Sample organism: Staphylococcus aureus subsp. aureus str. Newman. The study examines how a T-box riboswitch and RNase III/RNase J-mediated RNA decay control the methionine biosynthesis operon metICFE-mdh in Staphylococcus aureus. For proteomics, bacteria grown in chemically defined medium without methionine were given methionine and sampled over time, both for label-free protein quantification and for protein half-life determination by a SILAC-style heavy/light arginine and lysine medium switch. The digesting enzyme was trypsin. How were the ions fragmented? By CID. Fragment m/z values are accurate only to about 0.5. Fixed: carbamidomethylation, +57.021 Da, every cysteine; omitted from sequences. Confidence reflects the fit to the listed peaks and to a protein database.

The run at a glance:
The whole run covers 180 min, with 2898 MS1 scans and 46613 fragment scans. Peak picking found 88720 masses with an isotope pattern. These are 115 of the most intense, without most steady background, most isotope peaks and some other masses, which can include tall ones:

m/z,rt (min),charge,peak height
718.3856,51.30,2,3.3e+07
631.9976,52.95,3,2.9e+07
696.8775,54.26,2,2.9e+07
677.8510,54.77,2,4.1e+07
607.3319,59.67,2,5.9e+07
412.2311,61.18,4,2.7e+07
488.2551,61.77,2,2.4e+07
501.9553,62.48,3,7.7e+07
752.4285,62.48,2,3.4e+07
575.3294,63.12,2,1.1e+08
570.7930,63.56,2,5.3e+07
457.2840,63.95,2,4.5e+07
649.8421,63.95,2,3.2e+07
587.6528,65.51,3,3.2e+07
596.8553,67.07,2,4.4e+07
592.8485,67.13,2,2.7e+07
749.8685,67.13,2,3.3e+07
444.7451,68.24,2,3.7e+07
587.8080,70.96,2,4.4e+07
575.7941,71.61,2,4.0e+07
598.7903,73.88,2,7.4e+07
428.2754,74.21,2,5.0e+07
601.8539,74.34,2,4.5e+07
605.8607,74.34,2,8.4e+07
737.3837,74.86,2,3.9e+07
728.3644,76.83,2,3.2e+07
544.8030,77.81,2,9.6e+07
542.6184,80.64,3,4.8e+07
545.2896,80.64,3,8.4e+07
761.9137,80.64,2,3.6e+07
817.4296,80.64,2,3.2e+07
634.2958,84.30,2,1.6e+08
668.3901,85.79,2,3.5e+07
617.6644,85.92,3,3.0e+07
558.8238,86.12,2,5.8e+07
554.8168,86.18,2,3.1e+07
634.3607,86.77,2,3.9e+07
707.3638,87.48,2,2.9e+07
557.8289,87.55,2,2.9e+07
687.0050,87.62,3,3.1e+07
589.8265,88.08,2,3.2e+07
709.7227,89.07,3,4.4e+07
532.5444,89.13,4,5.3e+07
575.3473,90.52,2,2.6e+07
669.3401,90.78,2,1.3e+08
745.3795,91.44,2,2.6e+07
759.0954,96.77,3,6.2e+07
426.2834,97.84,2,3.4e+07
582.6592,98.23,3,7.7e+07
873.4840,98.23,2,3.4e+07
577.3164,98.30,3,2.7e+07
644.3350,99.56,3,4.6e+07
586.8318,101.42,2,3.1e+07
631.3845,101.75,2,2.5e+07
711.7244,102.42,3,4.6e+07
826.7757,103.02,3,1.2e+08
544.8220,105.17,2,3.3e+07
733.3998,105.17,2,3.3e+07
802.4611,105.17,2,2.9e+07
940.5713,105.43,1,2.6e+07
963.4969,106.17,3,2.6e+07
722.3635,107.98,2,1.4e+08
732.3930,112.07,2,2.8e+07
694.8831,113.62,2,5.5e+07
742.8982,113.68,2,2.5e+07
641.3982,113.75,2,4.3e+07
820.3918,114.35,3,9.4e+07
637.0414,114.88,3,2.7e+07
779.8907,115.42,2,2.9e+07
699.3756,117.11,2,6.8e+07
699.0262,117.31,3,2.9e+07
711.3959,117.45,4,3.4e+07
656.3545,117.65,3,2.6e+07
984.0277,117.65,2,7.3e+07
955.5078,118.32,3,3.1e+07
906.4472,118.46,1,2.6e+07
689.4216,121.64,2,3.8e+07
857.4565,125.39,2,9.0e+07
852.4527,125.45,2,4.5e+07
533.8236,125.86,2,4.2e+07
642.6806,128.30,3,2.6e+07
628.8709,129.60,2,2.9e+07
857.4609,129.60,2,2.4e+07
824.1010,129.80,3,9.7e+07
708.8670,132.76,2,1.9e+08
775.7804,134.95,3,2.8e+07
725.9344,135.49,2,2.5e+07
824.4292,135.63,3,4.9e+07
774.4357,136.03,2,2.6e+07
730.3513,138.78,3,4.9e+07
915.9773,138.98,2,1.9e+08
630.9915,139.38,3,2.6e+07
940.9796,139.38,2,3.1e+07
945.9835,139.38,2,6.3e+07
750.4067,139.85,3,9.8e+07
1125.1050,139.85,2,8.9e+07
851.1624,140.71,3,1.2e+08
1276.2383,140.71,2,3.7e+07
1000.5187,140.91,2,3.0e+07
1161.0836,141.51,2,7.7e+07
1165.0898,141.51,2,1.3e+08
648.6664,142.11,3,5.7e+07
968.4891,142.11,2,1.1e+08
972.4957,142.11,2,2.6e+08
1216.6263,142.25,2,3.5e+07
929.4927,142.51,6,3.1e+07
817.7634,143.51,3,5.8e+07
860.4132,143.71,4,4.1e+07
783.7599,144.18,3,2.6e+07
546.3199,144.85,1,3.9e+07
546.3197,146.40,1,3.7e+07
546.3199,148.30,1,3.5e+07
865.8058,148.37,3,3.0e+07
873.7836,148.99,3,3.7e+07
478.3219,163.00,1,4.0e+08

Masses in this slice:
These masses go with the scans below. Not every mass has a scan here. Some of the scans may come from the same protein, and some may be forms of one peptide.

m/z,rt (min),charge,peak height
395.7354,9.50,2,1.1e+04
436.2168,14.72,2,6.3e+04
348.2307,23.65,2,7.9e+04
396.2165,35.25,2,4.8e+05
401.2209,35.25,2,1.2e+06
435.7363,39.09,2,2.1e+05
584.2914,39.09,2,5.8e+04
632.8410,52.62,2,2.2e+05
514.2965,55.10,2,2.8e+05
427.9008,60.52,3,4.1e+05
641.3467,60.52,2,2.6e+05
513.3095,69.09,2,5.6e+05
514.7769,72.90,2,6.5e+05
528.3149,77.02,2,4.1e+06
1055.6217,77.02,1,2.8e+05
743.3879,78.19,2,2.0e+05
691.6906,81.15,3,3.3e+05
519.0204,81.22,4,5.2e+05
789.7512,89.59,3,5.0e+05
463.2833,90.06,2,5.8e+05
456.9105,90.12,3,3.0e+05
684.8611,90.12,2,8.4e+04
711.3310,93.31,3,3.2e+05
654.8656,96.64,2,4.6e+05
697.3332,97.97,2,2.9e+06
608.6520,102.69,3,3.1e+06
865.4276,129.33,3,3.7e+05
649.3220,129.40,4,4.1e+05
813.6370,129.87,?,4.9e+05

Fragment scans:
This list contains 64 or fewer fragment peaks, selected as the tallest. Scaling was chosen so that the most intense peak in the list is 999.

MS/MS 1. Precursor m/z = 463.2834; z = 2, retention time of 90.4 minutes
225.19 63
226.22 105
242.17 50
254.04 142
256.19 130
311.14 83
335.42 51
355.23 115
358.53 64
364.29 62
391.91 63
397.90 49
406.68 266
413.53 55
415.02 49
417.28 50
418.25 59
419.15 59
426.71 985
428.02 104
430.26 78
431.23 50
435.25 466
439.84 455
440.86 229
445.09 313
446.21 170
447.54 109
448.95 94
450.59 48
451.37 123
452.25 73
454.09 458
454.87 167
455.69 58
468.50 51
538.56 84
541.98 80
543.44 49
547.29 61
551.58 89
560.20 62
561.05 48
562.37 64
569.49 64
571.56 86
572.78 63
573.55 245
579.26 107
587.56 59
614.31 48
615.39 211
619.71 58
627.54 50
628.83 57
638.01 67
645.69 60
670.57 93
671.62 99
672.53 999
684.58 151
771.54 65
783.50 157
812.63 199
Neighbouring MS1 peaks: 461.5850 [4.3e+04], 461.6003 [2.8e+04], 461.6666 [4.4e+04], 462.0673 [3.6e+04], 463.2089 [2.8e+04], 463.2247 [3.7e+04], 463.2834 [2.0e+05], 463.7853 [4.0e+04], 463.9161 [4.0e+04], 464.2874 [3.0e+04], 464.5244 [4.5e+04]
Candidate sequences:
1. IAAMLATVK(+8) - 0.80
Matched peaks: 254.04 [y2], 256.19 [b3], 355.23 [y3], 454.09 [p-18^2], 571.56 [b6], 670.57 [y6], 672.53 [b7], 771.54 [b8], 812.63 [y8]

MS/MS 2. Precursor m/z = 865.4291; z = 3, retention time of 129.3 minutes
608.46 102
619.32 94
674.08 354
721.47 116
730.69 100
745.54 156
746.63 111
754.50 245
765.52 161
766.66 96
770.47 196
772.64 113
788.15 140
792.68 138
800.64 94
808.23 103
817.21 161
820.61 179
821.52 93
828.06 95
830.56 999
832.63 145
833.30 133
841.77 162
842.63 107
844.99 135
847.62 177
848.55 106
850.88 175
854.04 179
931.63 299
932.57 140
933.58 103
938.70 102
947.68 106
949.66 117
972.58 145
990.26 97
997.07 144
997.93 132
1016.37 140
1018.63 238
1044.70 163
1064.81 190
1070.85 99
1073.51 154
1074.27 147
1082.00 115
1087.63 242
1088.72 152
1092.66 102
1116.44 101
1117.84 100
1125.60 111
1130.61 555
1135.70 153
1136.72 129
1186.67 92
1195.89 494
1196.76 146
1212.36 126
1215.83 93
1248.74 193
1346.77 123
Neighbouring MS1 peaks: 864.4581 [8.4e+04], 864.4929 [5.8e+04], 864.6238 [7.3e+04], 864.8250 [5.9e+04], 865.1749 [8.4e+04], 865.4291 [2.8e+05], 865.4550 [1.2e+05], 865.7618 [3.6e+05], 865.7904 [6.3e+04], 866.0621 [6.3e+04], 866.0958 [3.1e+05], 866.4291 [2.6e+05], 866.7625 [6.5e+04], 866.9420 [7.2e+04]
Candidate sequences:
1. ATDNSIKEIDQMIADKEKDIMSV - 0.99
Matched peaks: 608.46 [b11^2], 674.08 [b12^2], 754.50 [y13^2], 931.63 [y8-18], 932.57 [y8-18 13C], 949.66 [y8], 972.58 [b9], 997.07 [y17^2], 1016.37 [b18^2], 1064.81 [y9 or b19-18^2], 1087.63 [b10], 1088.72 [b10 13C], 1135.70 [y10], 1136.72 [y10 13C], 1195.89 [b21^2], 1215.83 [b11], 1248.74 [y11], 1346.77 [b12]

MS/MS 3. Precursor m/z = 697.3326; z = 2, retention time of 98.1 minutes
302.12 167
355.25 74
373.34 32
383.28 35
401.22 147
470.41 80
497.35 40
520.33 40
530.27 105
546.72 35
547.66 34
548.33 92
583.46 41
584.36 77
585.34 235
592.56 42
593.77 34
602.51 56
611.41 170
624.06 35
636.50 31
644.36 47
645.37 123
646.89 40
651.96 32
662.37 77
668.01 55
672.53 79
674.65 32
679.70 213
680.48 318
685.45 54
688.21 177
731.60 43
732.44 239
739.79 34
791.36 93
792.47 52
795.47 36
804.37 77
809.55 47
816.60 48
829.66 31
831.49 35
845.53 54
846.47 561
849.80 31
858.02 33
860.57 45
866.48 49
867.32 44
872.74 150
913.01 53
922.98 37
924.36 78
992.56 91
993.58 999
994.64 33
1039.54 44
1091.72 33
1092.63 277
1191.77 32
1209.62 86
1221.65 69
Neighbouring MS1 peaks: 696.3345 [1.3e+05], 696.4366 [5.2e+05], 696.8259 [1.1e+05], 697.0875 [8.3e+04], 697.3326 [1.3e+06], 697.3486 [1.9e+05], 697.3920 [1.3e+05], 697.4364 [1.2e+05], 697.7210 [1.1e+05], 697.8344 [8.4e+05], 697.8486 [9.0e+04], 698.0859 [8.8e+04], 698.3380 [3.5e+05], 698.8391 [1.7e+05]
Candidate sequences:
1. TAEVFNFDDGIR(+10) - 0.99
Matched peaks: 302.12 [b3], 355.25 [y3], 373.34 [a4], 383.28 [b4-18], 401.22 [b4], 470.41 [y4], 497.35 [y8^2], 520.33 [a5], 530.27 [b5-18], 548.33 [b5], 585.34 [y5], 611.41 [y10^2], 644.36 [b6-18], 645.37 [b6-17], 646.89 [y11^2], 662.37 [b6], 688.21 [p-18^2], 732.44 [y6], 791.36 [b7-18], 809.55 [b7], 846.47 [y7], 993.58 [y8], 994.64 [y8 13C], 1039.54 [b9], 1092.63 [y9], 1209.62 [b11], 1221.65 [y10]

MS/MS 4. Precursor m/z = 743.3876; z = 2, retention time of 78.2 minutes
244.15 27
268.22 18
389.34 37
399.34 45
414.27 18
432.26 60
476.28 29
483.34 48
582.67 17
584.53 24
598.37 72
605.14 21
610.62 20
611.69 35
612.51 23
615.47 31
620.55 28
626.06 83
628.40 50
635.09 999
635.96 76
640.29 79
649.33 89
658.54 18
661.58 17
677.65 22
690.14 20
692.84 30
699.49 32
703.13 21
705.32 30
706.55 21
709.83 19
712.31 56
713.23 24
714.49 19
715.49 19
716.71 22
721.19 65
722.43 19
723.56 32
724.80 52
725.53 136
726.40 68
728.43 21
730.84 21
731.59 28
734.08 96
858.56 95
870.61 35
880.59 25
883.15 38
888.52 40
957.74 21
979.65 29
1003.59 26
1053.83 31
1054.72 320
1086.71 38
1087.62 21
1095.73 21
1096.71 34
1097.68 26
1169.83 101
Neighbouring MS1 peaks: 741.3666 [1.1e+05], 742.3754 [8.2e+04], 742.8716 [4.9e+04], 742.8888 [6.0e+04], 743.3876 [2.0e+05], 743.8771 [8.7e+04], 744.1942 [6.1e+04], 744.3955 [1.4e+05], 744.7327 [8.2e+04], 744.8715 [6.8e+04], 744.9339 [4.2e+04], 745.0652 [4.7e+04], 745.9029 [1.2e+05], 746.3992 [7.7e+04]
Candidate sequences:
1. TSQDPVIFDSQIK(+8) - 0.99
Matched peaks: 268.22 [y2], 414.27 [b4-18], 432.26 [b4], 483.34 [y4], 598.37 [y5], 628.40 [b6], 649.33 [y11^2], 728.43 [y6-17], 734.08 [p-18^2], 858.56 [y7], 888.52 [b8], 957.74 [y8], 1003.59 [b9], 1054.72 [y9], 1169.83 [y10]

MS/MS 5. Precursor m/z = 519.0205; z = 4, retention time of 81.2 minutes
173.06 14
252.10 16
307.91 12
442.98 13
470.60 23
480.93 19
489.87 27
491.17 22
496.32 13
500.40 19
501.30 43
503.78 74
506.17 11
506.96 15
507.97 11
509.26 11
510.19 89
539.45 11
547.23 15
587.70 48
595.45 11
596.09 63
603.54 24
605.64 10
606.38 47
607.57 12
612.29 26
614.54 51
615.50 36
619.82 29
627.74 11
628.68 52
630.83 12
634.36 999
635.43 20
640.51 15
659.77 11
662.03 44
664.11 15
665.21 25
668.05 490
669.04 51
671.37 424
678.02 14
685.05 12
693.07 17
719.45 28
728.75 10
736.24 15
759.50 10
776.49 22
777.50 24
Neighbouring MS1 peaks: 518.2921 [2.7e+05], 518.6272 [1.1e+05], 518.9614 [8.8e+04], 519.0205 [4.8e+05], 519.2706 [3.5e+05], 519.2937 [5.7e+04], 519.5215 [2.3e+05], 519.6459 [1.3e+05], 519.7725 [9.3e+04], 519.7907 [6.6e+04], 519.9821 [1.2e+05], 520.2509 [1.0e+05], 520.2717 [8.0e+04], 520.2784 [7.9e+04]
Candidate sequences:
1. ATDNSIK(+8)EIDQMIADK(+8)EK(+8) - 0.99
Matched peaks: 489.87 [y8^2], 606.38 [y5], 607.57 [y5 13C], 612.29 [b11^2], 634.36 [y16^3], 668.05 [y17^3 or y11^2], 719.45 [y6]

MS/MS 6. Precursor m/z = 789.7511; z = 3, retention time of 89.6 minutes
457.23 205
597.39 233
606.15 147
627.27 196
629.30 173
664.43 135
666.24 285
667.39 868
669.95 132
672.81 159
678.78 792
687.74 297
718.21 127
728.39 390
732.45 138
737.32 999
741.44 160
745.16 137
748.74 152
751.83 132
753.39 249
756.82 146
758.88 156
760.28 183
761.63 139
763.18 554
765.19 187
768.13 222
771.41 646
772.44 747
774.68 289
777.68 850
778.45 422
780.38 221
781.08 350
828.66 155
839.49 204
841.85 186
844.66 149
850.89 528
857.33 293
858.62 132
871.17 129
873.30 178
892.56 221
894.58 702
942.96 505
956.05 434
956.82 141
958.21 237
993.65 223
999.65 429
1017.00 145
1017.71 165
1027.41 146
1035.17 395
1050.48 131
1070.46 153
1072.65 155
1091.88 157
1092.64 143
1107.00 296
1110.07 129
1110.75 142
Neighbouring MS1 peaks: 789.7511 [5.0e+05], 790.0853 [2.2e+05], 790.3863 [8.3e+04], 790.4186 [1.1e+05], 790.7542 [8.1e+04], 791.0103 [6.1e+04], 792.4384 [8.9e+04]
Candidate sequences:
1. EVTFK(+8)DEPGVTYVVQPISTNK(+8) - 0.99
Matched peaks: 457.23 [y4], 629.30 [y11^2], 667.39 [y6], 728.39 [b6], 737.32 [b13^2], 839.49 [b7-18], 850.89 [b15^2], 857.33 [b7], 894.58 [y8], 956.05 [b17^2], 993.65 [y9], 999.65 [b18^2], 1107.00 [b20^2], 1110.75 [b10 or y20-18^2]

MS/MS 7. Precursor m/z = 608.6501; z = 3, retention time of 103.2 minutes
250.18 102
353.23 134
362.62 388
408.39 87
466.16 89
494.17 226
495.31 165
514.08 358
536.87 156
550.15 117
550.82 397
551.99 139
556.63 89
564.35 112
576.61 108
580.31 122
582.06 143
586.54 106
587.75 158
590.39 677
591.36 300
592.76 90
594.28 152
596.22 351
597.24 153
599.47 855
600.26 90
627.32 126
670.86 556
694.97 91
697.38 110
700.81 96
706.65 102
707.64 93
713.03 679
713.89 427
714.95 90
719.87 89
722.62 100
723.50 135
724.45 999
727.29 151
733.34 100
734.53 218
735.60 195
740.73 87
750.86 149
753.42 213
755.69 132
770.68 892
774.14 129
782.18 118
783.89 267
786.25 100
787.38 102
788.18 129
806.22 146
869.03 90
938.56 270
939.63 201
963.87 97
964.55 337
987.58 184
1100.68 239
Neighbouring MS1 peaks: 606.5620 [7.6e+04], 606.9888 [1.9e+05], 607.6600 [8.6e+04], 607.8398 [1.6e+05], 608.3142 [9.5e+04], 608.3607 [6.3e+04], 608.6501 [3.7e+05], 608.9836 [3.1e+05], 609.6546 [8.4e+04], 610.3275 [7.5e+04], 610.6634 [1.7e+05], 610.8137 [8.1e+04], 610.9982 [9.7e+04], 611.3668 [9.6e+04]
Candidate sequences:
1. K(+8)FEWMEQLPLTSNGK(+8) - 0.98
Matched peaks: 362.62 [y7^2], 550.82 [b8^2], 590.39 [b9-18^2], 599.47 [b4 or b9^2], 627.32 [y6], 706.65 [y12^2 or b11^2], 724.45 [y7], 987.58 [b7], 1100.68 [b8]

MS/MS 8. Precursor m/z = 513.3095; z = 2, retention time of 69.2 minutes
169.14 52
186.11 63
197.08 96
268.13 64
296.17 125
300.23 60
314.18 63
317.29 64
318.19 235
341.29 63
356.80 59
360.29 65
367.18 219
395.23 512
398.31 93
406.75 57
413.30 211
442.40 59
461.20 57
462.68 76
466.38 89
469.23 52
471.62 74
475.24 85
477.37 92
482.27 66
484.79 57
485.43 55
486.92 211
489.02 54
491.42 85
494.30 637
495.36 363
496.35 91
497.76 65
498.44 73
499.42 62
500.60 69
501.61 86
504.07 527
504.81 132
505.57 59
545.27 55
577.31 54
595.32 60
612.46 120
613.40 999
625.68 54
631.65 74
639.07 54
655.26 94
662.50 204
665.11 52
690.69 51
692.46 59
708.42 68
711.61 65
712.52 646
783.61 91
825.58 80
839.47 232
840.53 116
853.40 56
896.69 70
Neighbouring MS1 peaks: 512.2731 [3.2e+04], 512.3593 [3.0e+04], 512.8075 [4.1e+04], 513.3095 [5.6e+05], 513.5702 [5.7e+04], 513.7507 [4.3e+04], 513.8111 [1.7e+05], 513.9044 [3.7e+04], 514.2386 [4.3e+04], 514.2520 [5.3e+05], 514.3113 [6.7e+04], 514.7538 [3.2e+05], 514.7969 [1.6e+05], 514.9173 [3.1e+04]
Candidate sequences:
1. EAIVVPVYK(+8) - 0.99
Matched peaks: 296.17 [b3-18], 300.23 [y2-18], 314.18 [b3], 318.19 [y2], 395.23 [b4-18], 413.30 [b4], 494.30 [b5-18], 504.07 [p-18^2], 613.40 [y5], 708.42 [b7], 712.52 [y6], 825.58 [y7], 853.40 [b8-18], 896.69 [y8]

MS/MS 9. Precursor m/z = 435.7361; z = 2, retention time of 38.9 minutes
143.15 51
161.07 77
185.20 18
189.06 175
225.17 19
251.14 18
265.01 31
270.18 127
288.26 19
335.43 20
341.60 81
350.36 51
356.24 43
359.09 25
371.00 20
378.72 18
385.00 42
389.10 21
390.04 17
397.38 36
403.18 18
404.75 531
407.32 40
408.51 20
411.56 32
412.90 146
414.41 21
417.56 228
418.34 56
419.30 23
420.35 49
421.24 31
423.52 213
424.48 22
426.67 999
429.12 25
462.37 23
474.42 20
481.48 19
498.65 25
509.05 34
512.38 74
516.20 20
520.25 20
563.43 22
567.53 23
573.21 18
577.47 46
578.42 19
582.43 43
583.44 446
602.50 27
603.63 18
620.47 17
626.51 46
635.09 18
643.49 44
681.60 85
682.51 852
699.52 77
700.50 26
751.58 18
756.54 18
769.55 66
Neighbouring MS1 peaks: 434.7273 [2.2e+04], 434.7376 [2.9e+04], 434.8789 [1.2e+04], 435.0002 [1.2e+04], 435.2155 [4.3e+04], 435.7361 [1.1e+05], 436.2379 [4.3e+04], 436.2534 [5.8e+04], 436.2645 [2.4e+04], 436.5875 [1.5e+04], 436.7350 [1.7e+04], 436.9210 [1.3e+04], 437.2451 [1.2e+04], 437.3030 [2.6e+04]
Candidate sequences:
1. TSVADIEK(+8) - 0.95
Matched peaks: 189.06 [b2], 270.18 [b3-18], 341.60 [y6^2], 397.38 [y3], 426.67 [p-18^2], 512.38 [y4], 583.44 [y5], 682.51 [y6], 769.55 [y7]

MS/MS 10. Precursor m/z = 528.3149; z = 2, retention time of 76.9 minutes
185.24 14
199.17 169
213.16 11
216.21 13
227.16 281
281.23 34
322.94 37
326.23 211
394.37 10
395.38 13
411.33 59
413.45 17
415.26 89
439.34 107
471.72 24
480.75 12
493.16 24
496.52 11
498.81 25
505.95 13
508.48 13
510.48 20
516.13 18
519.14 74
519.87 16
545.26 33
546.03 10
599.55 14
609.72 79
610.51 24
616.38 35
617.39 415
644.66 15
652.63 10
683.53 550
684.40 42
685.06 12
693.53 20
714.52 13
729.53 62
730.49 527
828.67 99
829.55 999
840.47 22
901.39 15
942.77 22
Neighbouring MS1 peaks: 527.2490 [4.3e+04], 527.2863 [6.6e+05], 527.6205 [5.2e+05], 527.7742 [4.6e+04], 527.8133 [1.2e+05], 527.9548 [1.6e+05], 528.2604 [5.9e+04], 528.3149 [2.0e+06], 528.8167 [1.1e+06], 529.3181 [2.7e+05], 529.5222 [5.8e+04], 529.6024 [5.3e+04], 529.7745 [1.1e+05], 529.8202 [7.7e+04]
Candidate sequences:
1. LLVISPYDK(+8) - 0.99
Matched peaks: 199.17 [a2], 227.16 [b2], 326.23 [b3], 411.33 [a4], 415.26 [y3-18 or y7^2], 439.34 [b4], 471.72 [y8^2], 617.39 [y5], 730.49 [y6], 829.55 [y7], 942.77 [y8]

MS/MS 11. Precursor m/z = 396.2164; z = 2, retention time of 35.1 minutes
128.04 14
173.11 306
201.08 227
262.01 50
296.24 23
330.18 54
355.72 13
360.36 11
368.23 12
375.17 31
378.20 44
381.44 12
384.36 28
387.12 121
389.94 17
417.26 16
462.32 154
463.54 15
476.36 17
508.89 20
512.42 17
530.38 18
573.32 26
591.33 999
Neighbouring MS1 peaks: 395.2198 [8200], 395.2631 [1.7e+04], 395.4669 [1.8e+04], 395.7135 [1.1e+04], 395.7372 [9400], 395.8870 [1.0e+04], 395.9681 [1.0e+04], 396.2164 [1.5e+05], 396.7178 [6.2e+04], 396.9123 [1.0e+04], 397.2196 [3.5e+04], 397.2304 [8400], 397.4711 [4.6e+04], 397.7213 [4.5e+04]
Candidate sequences:
1. SIESLSR - 0.80
2. SLESLSR - 0.20
These differ only by I and L, which have the same mass.
Matched peaks for the leading candidate: 173.11 [a2], 201.08 [b2], 262.01 [y2], 296.24 [y5^2], 330.18 [b3], 375.17 [y3], 387.12 [p-18^2], 462.32 [y4], 573.32 [y5-18], 591.33 [y5]

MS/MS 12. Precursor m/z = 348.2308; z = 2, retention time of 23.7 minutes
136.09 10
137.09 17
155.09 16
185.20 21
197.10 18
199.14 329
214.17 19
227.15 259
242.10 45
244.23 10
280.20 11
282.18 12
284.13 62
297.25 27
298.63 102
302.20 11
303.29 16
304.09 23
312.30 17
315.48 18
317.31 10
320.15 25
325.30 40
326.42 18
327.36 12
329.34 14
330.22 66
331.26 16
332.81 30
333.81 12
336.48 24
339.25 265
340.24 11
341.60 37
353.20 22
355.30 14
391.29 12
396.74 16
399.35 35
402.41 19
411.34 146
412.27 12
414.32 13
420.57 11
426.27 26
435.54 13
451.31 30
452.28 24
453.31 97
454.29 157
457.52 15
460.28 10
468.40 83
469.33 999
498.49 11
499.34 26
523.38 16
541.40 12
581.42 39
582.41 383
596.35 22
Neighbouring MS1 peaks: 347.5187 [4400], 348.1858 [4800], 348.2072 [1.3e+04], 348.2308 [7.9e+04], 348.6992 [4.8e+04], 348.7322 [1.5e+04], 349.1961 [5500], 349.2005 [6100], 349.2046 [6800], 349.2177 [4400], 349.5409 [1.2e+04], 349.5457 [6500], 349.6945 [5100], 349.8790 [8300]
Candidate sequences:
1. IIGGVTK(+8) - 0.99
Matched peaks: 199.14 [a2], 227.15 [b2], 284.13 [b3], 339.25 [p-18^2], 451.31 [y5-18], 469.33 [y5], 582.41 [y6]

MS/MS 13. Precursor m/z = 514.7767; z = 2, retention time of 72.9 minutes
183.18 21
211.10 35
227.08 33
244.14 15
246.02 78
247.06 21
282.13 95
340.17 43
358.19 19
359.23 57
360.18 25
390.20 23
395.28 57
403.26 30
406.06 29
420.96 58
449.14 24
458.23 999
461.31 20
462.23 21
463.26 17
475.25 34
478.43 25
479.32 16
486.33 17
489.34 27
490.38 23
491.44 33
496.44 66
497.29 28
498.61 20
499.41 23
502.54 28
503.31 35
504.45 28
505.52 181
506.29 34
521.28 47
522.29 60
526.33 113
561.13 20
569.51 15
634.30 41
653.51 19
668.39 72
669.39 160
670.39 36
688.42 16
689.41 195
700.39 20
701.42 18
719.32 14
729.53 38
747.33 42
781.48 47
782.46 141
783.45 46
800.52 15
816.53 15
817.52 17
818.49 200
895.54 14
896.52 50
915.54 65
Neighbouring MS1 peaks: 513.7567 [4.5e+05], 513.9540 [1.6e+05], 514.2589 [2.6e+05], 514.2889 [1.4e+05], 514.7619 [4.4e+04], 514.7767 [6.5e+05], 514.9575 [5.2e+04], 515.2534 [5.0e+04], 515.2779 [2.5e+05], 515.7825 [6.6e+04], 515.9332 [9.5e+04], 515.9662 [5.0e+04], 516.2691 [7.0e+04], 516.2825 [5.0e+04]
Candidate sequences:
1. LPEYMIPR(+10) - 0.99
Matched peaks: 183.18 [a2], 211.10 [b2], 282.13 [y2], 340.17 [b3], 395.28 [y3], 458.23 [y7^2], 475.25 [a4], 503.31 [b4], 505.52 [p-18^2], 526.33 [y4], 634.30 [b5], 689.41 [y5], 747.33 [b6], 818.49 [y6], 915.54 [y7]

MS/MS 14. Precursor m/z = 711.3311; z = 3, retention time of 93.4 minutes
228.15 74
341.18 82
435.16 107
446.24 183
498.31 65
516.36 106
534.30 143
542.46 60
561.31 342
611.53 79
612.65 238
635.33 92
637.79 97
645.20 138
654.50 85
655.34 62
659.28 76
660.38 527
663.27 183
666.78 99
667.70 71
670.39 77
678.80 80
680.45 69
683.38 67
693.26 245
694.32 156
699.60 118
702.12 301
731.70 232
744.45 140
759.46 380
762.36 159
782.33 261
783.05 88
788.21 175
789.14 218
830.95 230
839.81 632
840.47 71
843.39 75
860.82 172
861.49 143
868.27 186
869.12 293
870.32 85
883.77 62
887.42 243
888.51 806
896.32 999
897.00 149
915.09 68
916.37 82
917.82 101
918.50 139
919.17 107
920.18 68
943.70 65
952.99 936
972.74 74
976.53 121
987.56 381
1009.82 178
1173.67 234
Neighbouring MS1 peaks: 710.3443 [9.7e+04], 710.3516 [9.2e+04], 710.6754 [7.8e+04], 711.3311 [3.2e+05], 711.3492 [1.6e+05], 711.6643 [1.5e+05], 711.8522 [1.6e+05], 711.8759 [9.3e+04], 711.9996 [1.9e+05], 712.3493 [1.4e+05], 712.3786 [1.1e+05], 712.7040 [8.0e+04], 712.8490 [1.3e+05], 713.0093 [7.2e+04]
Candidate sequences:
1. INILDTPGHEDFSEDTYR(+10) - 0.99
Matched peaks: 228.15 [b2], 341.18 [b3], 670.39 [b6], 683.38 [y11^2], 693.26 [y5], 731.70 [y12^2], 762.36 [y6-18], 782.33 [y13^2], 830.95 [y14-18^2], 839.81 [y14^2], 896.32 [y15^2], 952.99 [y16^2], 1009.82 [y17^2]

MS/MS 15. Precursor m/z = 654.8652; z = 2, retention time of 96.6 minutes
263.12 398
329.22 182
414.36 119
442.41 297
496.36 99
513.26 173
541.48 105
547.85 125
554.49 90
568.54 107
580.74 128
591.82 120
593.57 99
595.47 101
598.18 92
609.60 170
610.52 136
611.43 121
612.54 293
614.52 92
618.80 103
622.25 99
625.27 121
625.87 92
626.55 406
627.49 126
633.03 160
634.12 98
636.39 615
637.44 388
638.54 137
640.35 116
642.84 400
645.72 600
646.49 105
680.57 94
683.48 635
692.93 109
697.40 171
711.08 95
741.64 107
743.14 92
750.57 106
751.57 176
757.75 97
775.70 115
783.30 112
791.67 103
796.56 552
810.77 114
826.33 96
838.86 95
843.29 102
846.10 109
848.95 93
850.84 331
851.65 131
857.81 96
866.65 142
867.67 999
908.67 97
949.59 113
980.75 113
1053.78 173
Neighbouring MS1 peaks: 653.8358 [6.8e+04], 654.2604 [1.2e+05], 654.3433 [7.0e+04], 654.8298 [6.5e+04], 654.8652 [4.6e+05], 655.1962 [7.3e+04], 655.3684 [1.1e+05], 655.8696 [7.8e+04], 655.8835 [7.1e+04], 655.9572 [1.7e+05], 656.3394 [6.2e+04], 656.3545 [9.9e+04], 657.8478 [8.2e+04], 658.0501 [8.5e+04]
Candidate sequences:
1. DVNIALANELTK(+8) - 0.99
Matched peaks: 329.22 [b3], 414.36 [a4], 442.41 [b4], 496.36 [b5-17], 513.26 [b5], 595.47 [y5-17], 612.54 [y5], 626.55 [b6], 627.49 [b6 13C], 645.72 [p-18^2], 680.57 [b7-17], 683.48 [y6], 697.40 [b7], 796.56 [y7], 867.67 [y8], 980.75 [y9], 1053.78 [b10]

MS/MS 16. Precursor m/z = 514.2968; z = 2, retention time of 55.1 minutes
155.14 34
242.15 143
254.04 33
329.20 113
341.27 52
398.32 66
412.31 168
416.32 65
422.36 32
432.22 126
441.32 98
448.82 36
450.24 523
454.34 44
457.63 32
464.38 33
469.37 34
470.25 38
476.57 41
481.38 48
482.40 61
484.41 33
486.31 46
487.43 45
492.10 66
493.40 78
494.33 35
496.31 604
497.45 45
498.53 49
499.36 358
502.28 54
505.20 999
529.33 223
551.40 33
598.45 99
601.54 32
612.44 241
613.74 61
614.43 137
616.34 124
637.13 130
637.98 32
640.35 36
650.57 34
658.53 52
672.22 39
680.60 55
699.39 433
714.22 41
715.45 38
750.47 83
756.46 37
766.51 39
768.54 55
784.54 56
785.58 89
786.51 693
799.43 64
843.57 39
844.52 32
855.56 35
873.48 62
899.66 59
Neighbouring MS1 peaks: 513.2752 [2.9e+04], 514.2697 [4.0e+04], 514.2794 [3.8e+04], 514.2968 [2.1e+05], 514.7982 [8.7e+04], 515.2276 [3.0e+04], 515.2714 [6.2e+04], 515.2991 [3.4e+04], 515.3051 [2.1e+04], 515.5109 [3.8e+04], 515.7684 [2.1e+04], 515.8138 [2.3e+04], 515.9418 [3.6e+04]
Candidate sequences:
1. GALSSLSSVAK(+8) - 0.99
Matched peaks: 155.14 [y1], 242.15 [b3], 329.20 [b4], 398.32 [b5-18], 412.31 [y4], 416.32 [b5], 441.32 [y9-18^2], 450.24 [y9^2], 481.38 [y5-18], 482.40 [y5-17], 499.36 [y5], 505.20 [p-18^2], 529.33 [b6], 598.45 [b7-18], 612.44 [y6], 616.34 [b7], 699.39 [y7], 768.54 [y8-18], 784.54 [b9-18], 786.51 [y8], 855.56 [b10-18], 873.48 [b10], 899.66 [y9]

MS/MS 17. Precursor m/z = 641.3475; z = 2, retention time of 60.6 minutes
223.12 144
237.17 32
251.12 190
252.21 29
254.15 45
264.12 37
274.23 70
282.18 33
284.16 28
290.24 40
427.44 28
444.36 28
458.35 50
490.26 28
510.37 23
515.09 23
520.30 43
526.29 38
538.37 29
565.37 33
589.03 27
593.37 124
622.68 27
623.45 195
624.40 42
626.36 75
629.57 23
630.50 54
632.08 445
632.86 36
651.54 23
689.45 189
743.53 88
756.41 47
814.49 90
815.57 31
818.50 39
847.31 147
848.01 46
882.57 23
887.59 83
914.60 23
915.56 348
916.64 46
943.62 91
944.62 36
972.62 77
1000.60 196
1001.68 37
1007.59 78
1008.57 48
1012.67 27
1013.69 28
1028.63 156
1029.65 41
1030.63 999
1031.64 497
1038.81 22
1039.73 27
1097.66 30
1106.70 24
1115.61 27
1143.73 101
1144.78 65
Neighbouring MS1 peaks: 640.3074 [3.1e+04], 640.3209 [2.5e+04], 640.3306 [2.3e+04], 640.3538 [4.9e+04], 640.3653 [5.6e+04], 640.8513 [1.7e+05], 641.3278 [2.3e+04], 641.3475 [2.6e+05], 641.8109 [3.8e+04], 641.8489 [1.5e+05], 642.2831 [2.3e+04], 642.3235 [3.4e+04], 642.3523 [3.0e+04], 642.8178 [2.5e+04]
Compared with scan 13, the neutral mass is about 253.14 Da heavier. Recurring here: that scan's y2, y4, y5, y6, y7 and y7^2. Shifted by that mass: that scan's b3 to 593.37 (b5 here), b4 to 756.41 (b6 here), b5 to 887.59 (b7 here), b6 to 1000.60 (b8 here).
Candidate sequences:
1. SR(+10)LPEYMIPR(+10) - 0.99
Matched peaks: 237.17 [b2-17], 254.15 [b2], 282.18 [y2], 458.35 [y7^2], 526.29 [y4], 565.37 [a5], 593.37 [b5], 632.08 [p-18^2], 689.45 [y5], 756.41 [b6], 818.50 [y6], 887.59 [b7], 915.56 [y7], 916.64 [y7 13C], 972.62 [a8], 1000.60 [b8], 1001.68 [b8 13C], 1028.63 [y8], 1029.65 [y8 13C], 1097.66 [b9]

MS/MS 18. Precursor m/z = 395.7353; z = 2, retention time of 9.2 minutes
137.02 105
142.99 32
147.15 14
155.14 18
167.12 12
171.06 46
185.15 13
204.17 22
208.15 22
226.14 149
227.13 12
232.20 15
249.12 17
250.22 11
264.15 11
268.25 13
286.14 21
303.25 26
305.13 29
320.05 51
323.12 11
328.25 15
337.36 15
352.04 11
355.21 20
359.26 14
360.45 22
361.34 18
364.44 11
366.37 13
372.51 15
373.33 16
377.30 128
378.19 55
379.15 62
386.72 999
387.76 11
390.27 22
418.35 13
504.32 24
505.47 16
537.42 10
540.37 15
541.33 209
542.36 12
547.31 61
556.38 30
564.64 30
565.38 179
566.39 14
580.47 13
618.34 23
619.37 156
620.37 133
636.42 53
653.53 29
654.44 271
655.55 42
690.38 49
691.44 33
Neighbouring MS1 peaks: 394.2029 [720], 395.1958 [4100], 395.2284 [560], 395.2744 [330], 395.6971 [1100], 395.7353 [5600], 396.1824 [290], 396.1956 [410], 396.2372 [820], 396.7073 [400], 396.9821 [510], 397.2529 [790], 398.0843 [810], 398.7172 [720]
Candidate sequences:
1. K(+8)IGEEAK(+8) - 0.99
Matched peaks: 208.15 [y2-18], 226.14 [y2], 386.72 [p-18^2], 541.33 [y5], 542.36 [y5 13C], 547.31 [b5-18], 565.38 [b5], 566.39 [b5 13C], 618.34 [b6-18], 619.37 [b6-17], 654.44 [y6], 655.55 [y6 13C]

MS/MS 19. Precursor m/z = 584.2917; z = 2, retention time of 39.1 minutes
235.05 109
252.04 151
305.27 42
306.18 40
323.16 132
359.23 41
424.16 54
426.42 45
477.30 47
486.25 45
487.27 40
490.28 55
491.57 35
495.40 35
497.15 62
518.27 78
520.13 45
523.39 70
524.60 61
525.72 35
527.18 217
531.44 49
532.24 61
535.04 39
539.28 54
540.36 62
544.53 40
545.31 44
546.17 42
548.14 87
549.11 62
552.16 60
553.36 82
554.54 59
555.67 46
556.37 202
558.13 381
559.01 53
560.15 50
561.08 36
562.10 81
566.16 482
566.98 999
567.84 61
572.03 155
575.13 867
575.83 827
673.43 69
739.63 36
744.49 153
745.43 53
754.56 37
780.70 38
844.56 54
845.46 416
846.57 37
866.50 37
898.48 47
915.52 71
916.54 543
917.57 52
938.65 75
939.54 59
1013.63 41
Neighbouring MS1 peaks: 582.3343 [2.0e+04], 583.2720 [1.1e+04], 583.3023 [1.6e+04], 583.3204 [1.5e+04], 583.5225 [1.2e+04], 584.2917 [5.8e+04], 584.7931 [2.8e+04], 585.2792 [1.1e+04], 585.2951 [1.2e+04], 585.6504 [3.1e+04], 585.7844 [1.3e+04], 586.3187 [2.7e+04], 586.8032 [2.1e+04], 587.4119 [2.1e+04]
Candidate sequences:
1. NHATAWQGFK(+8) - 0.99
Matched peaks: 235.05 [b2-17], 252.04 [b2], 305.27 [b3-18], 323.16 [b3], 359.23 [y3], 424.16 [b4], 477.30 [b5-18], 487.27 [y4], 495.40 [b5], 527.18 [y9^2], 575.13 [p-18^2], 673.43 [y5], 744.49 [y6], 745.43 [y6 13C], 845.46 [y7], 846.57 [y7 13C], 866.50 [b8], 898.48 [y8-18], 916.54 [y8], 917.57 [y8 13C], 1013.63 [b9]

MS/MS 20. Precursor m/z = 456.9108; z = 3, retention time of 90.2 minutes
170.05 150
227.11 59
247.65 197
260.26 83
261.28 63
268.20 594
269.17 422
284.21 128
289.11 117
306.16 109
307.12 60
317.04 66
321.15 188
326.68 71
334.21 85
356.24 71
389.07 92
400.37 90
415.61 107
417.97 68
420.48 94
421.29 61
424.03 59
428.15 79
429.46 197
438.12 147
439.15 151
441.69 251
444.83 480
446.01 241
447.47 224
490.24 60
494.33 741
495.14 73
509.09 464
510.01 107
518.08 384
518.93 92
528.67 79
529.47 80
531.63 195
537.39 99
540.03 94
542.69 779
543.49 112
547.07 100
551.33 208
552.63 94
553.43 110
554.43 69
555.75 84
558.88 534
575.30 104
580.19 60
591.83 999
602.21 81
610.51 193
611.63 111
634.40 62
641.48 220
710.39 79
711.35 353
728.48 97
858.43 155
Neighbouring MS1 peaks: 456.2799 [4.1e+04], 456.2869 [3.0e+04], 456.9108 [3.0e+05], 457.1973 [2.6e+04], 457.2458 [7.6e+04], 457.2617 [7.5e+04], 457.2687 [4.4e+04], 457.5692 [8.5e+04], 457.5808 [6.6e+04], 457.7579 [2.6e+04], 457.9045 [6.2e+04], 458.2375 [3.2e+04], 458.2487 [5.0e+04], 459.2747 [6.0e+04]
Candidate sequences:
1. WFEEK(+8)FPEIK(+8) - 0.98
Matched peaks: 247.65 [y4^2], 268.20 [y2], 306.16 [a2], 321.15 [y5^2], 334.21 [b2], 438.12 [b6^2], 494.33 [y4], 495.14 [y4 13C], 518.08 [y8^2], 551.33 [b8^2], 591.83 [y9^2], 641.48 [y5], 710.39 [b5-18], 728.48 [b5]

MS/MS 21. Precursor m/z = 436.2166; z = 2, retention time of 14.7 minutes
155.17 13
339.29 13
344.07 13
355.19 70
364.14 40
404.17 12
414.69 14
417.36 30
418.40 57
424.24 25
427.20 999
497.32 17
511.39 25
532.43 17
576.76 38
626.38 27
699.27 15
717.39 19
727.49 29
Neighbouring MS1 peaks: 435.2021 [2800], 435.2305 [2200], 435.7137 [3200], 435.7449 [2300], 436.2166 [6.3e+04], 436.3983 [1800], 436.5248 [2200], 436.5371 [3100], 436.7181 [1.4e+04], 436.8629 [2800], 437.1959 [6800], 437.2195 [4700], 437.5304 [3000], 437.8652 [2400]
Candidate sequences:
1. SGTEDVQK(+8) - 0.98
Matched peaks: 155.17 [y1], 355.19 [y6-18^2], 427.20 [p-18^2], 626.38 [y5], 717.39 [b7], 727.49 [y6]

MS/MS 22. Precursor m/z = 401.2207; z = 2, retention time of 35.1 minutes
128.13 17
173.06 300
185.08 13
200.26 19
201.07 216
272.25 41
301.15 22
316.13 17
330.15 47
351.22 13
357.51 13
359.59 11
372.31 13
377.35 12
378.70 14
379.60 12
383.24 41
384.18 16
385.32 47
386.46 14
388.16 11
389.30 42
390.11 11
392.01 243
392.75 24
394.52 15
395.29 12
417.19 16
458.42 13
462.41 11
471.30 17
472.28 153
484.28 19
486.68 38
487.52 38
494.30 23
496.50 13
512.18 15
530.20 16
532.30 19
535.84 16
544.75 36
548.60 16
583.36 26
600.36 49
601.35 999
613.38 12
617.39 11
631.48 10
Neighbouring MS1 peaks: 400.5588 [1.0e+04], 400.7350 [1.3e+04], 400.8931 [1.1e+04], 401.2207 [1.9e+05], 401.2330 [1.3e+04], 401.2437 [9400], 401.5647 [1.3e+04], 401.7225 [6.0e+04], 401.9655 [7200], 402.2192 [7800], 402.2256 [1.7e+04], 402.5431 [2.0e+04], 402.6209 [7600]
Candidate sequences:
1. SIESLSR(+10) - 0.50
2. SLESLSR(+10) - 0.50
These differ only by I and L, which have the same mass.
Matched peaks for the leading candidate: 173.06 [a2], 201.07 [b2], 272.25 [y2], 301.15 [y5^2], 330.15 [b3], 385.32 [y3], 386.46 [y3 13C], 389.30 [a4], 392.01 [p-18^2], 472.28 [y4], 583.36 [y5-18], 601.35 [y5]

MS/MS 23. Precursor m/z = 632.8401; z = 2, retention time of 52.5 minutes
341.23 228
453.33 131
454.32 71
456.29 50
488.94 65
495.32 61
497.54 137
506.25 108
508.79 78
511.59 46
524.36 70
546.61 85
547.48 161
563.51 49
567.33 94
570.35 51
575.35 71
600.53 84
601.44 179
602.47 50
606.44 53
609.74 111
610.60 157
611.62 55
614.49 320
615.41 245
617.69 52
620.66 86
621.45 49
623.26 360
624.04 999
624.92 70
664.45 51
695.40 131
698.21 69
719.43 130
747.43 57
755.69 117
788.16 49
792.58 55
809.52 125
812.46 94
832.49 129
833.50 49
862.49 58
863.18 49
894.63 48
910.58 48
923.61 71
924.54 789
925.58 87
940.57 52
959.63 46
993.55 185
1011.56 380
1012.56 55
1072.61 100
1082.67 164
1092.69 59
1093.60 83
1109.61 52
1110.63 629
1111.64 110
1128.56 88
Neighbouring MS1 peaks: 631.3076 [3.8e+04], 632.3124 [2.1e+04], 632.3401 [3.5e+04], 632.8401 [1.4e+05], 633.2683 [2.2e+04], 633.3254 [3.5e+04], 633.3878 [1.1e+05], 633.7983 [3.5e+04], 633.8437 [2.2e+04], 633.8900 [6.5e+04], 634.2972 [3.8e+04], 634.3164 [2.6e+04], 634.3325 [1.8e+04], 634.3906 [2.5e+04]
Candidate sequences:
1. SALSNFSRINR - 0.30
2. TFAIISHPDAGK(+8) - 0.10
Another sequence also explains some of the peaks.
Matched peaks for the leading candidate: 341.23 [b4-18], 456.29 [b5-17], 497.54 [y8^2], 624.04 [p-18^2], 792.58 [y6], 959.63 [b9-17], 993.55 [y8], 1072.61 [b10-18]

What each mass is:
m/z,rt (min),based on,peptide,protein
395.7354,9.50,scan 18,K(+8)IGEEAK(+8),frr
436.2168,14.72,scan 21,SGTEDVQK(+8),frr
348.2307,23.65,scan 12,IIGGVTK(+8),a variant or close relative of capO
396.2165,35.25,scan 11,SIESLSR (I or L uncertain),frr (or a close relative)
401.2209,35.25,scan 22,SIESLSR(+10) (I or L uncertain),frr (or a close relative)
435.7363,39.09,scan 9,TSVADIEK(+8),frr
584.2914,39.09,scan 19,NHATAWQGFK(+8),pflB
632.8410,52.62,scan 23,SALSNFSRINR (only a guess),-
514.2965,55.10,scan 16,GALSSLSSVAK(+8),pflB
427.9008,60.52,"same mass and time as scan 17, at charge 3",SR(+10)LPEYMIPR(+10),dltA
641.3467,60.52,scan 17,SR(+10)LPEYMIPR(+10),dltA
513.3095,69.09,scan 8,EAIVVPVYK(+8),dltA
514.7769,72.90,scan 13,LPEYMIPR(+10),dltA
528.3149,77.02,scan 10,LLVISPYDK(+8),frr
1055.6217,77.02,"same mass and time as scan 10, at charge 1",LLVISPYDK(+8),frr
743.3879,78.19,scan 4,TSQDPVIFDSQIK(+8),dltA
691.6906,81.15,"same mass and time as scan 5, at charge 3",ATDNSIK(+8)EIDQMIADK(+8)EK(+8),frr
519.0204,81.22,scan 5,ATDNSIK(+8)EIDQMIADK(+8)EK(+8),frr
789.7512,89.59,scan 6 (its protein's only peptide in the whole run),EVTFK(+8)DEPGVTYVVQPISTNK(+8),Uncharacterized protein (A0A0H3KA90) (rests on one peptide)
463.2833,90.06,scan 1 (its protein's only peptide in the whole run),IAAMLATVK(+8) (uncertain),"Putative long chain fatty acid-CoA ligase VraA (A0A0H3K687), if the peptide is right (rests on one peptide)"
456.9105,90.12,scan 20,WFEEK(+8)FPEIK(+8),prfC
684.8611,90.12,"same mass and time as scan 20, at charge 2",WFEEK(+8)FPEIK(+8),prfC
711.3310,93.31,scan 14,INILDTPGHEDFSEDTYR(+10),prfC
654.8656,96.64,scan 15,DVNIALANELTK(+8),capO
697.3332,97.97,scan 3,TAEVFNFDDGIR(+10),dltA
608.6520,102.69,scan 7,K(+8)FEWMEQLPLTSNGK(+8),dltA
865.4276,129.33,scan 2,ATDNSIKEIDQMIADKEKDIMSV,frr
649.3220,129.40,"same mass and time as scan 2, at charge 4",ATDNSIKEIDQMIADKEKDIMSV,frr
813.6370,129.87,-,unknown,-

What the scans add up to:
- Scans 2, 5, 9, 10, 11, 18, 21 and 22: 7 peptides of Ribosome-recycling factor (frr, A6QGF9). These scans cover residues 15-21, 63-79, 118-124 and 154-184 of its 184 residues. 1 of the peptides could also come from a close relative.
- Scans 3, 4, 7, 8, 13 and 17: 6 peptides of D-alanine--D-alanyl carrier protein ligase (dltA, A6QFE3). These scans cover residues 122-134, 348-359, 408-416 and 449-473 of its 485 residues.
- Scans 12 and 15: 2 peptides of Capsular polysaccharide biosynthesis protein CapO (capO, A0A0H3K6C8) or of its close relatives.
- Scans 14 and 20: 2 peptides of Peptide chain release factor 3 (prfC, A6QFN0). These scans cover residues 81-98 and 506-515 of its 520 residues.
- Scans 16 and 19: 2 peptides of Formate acetyltransferase (pflB, Q99WZ7). These scans cover residues 7-16 and 638-648 of its 749 residues.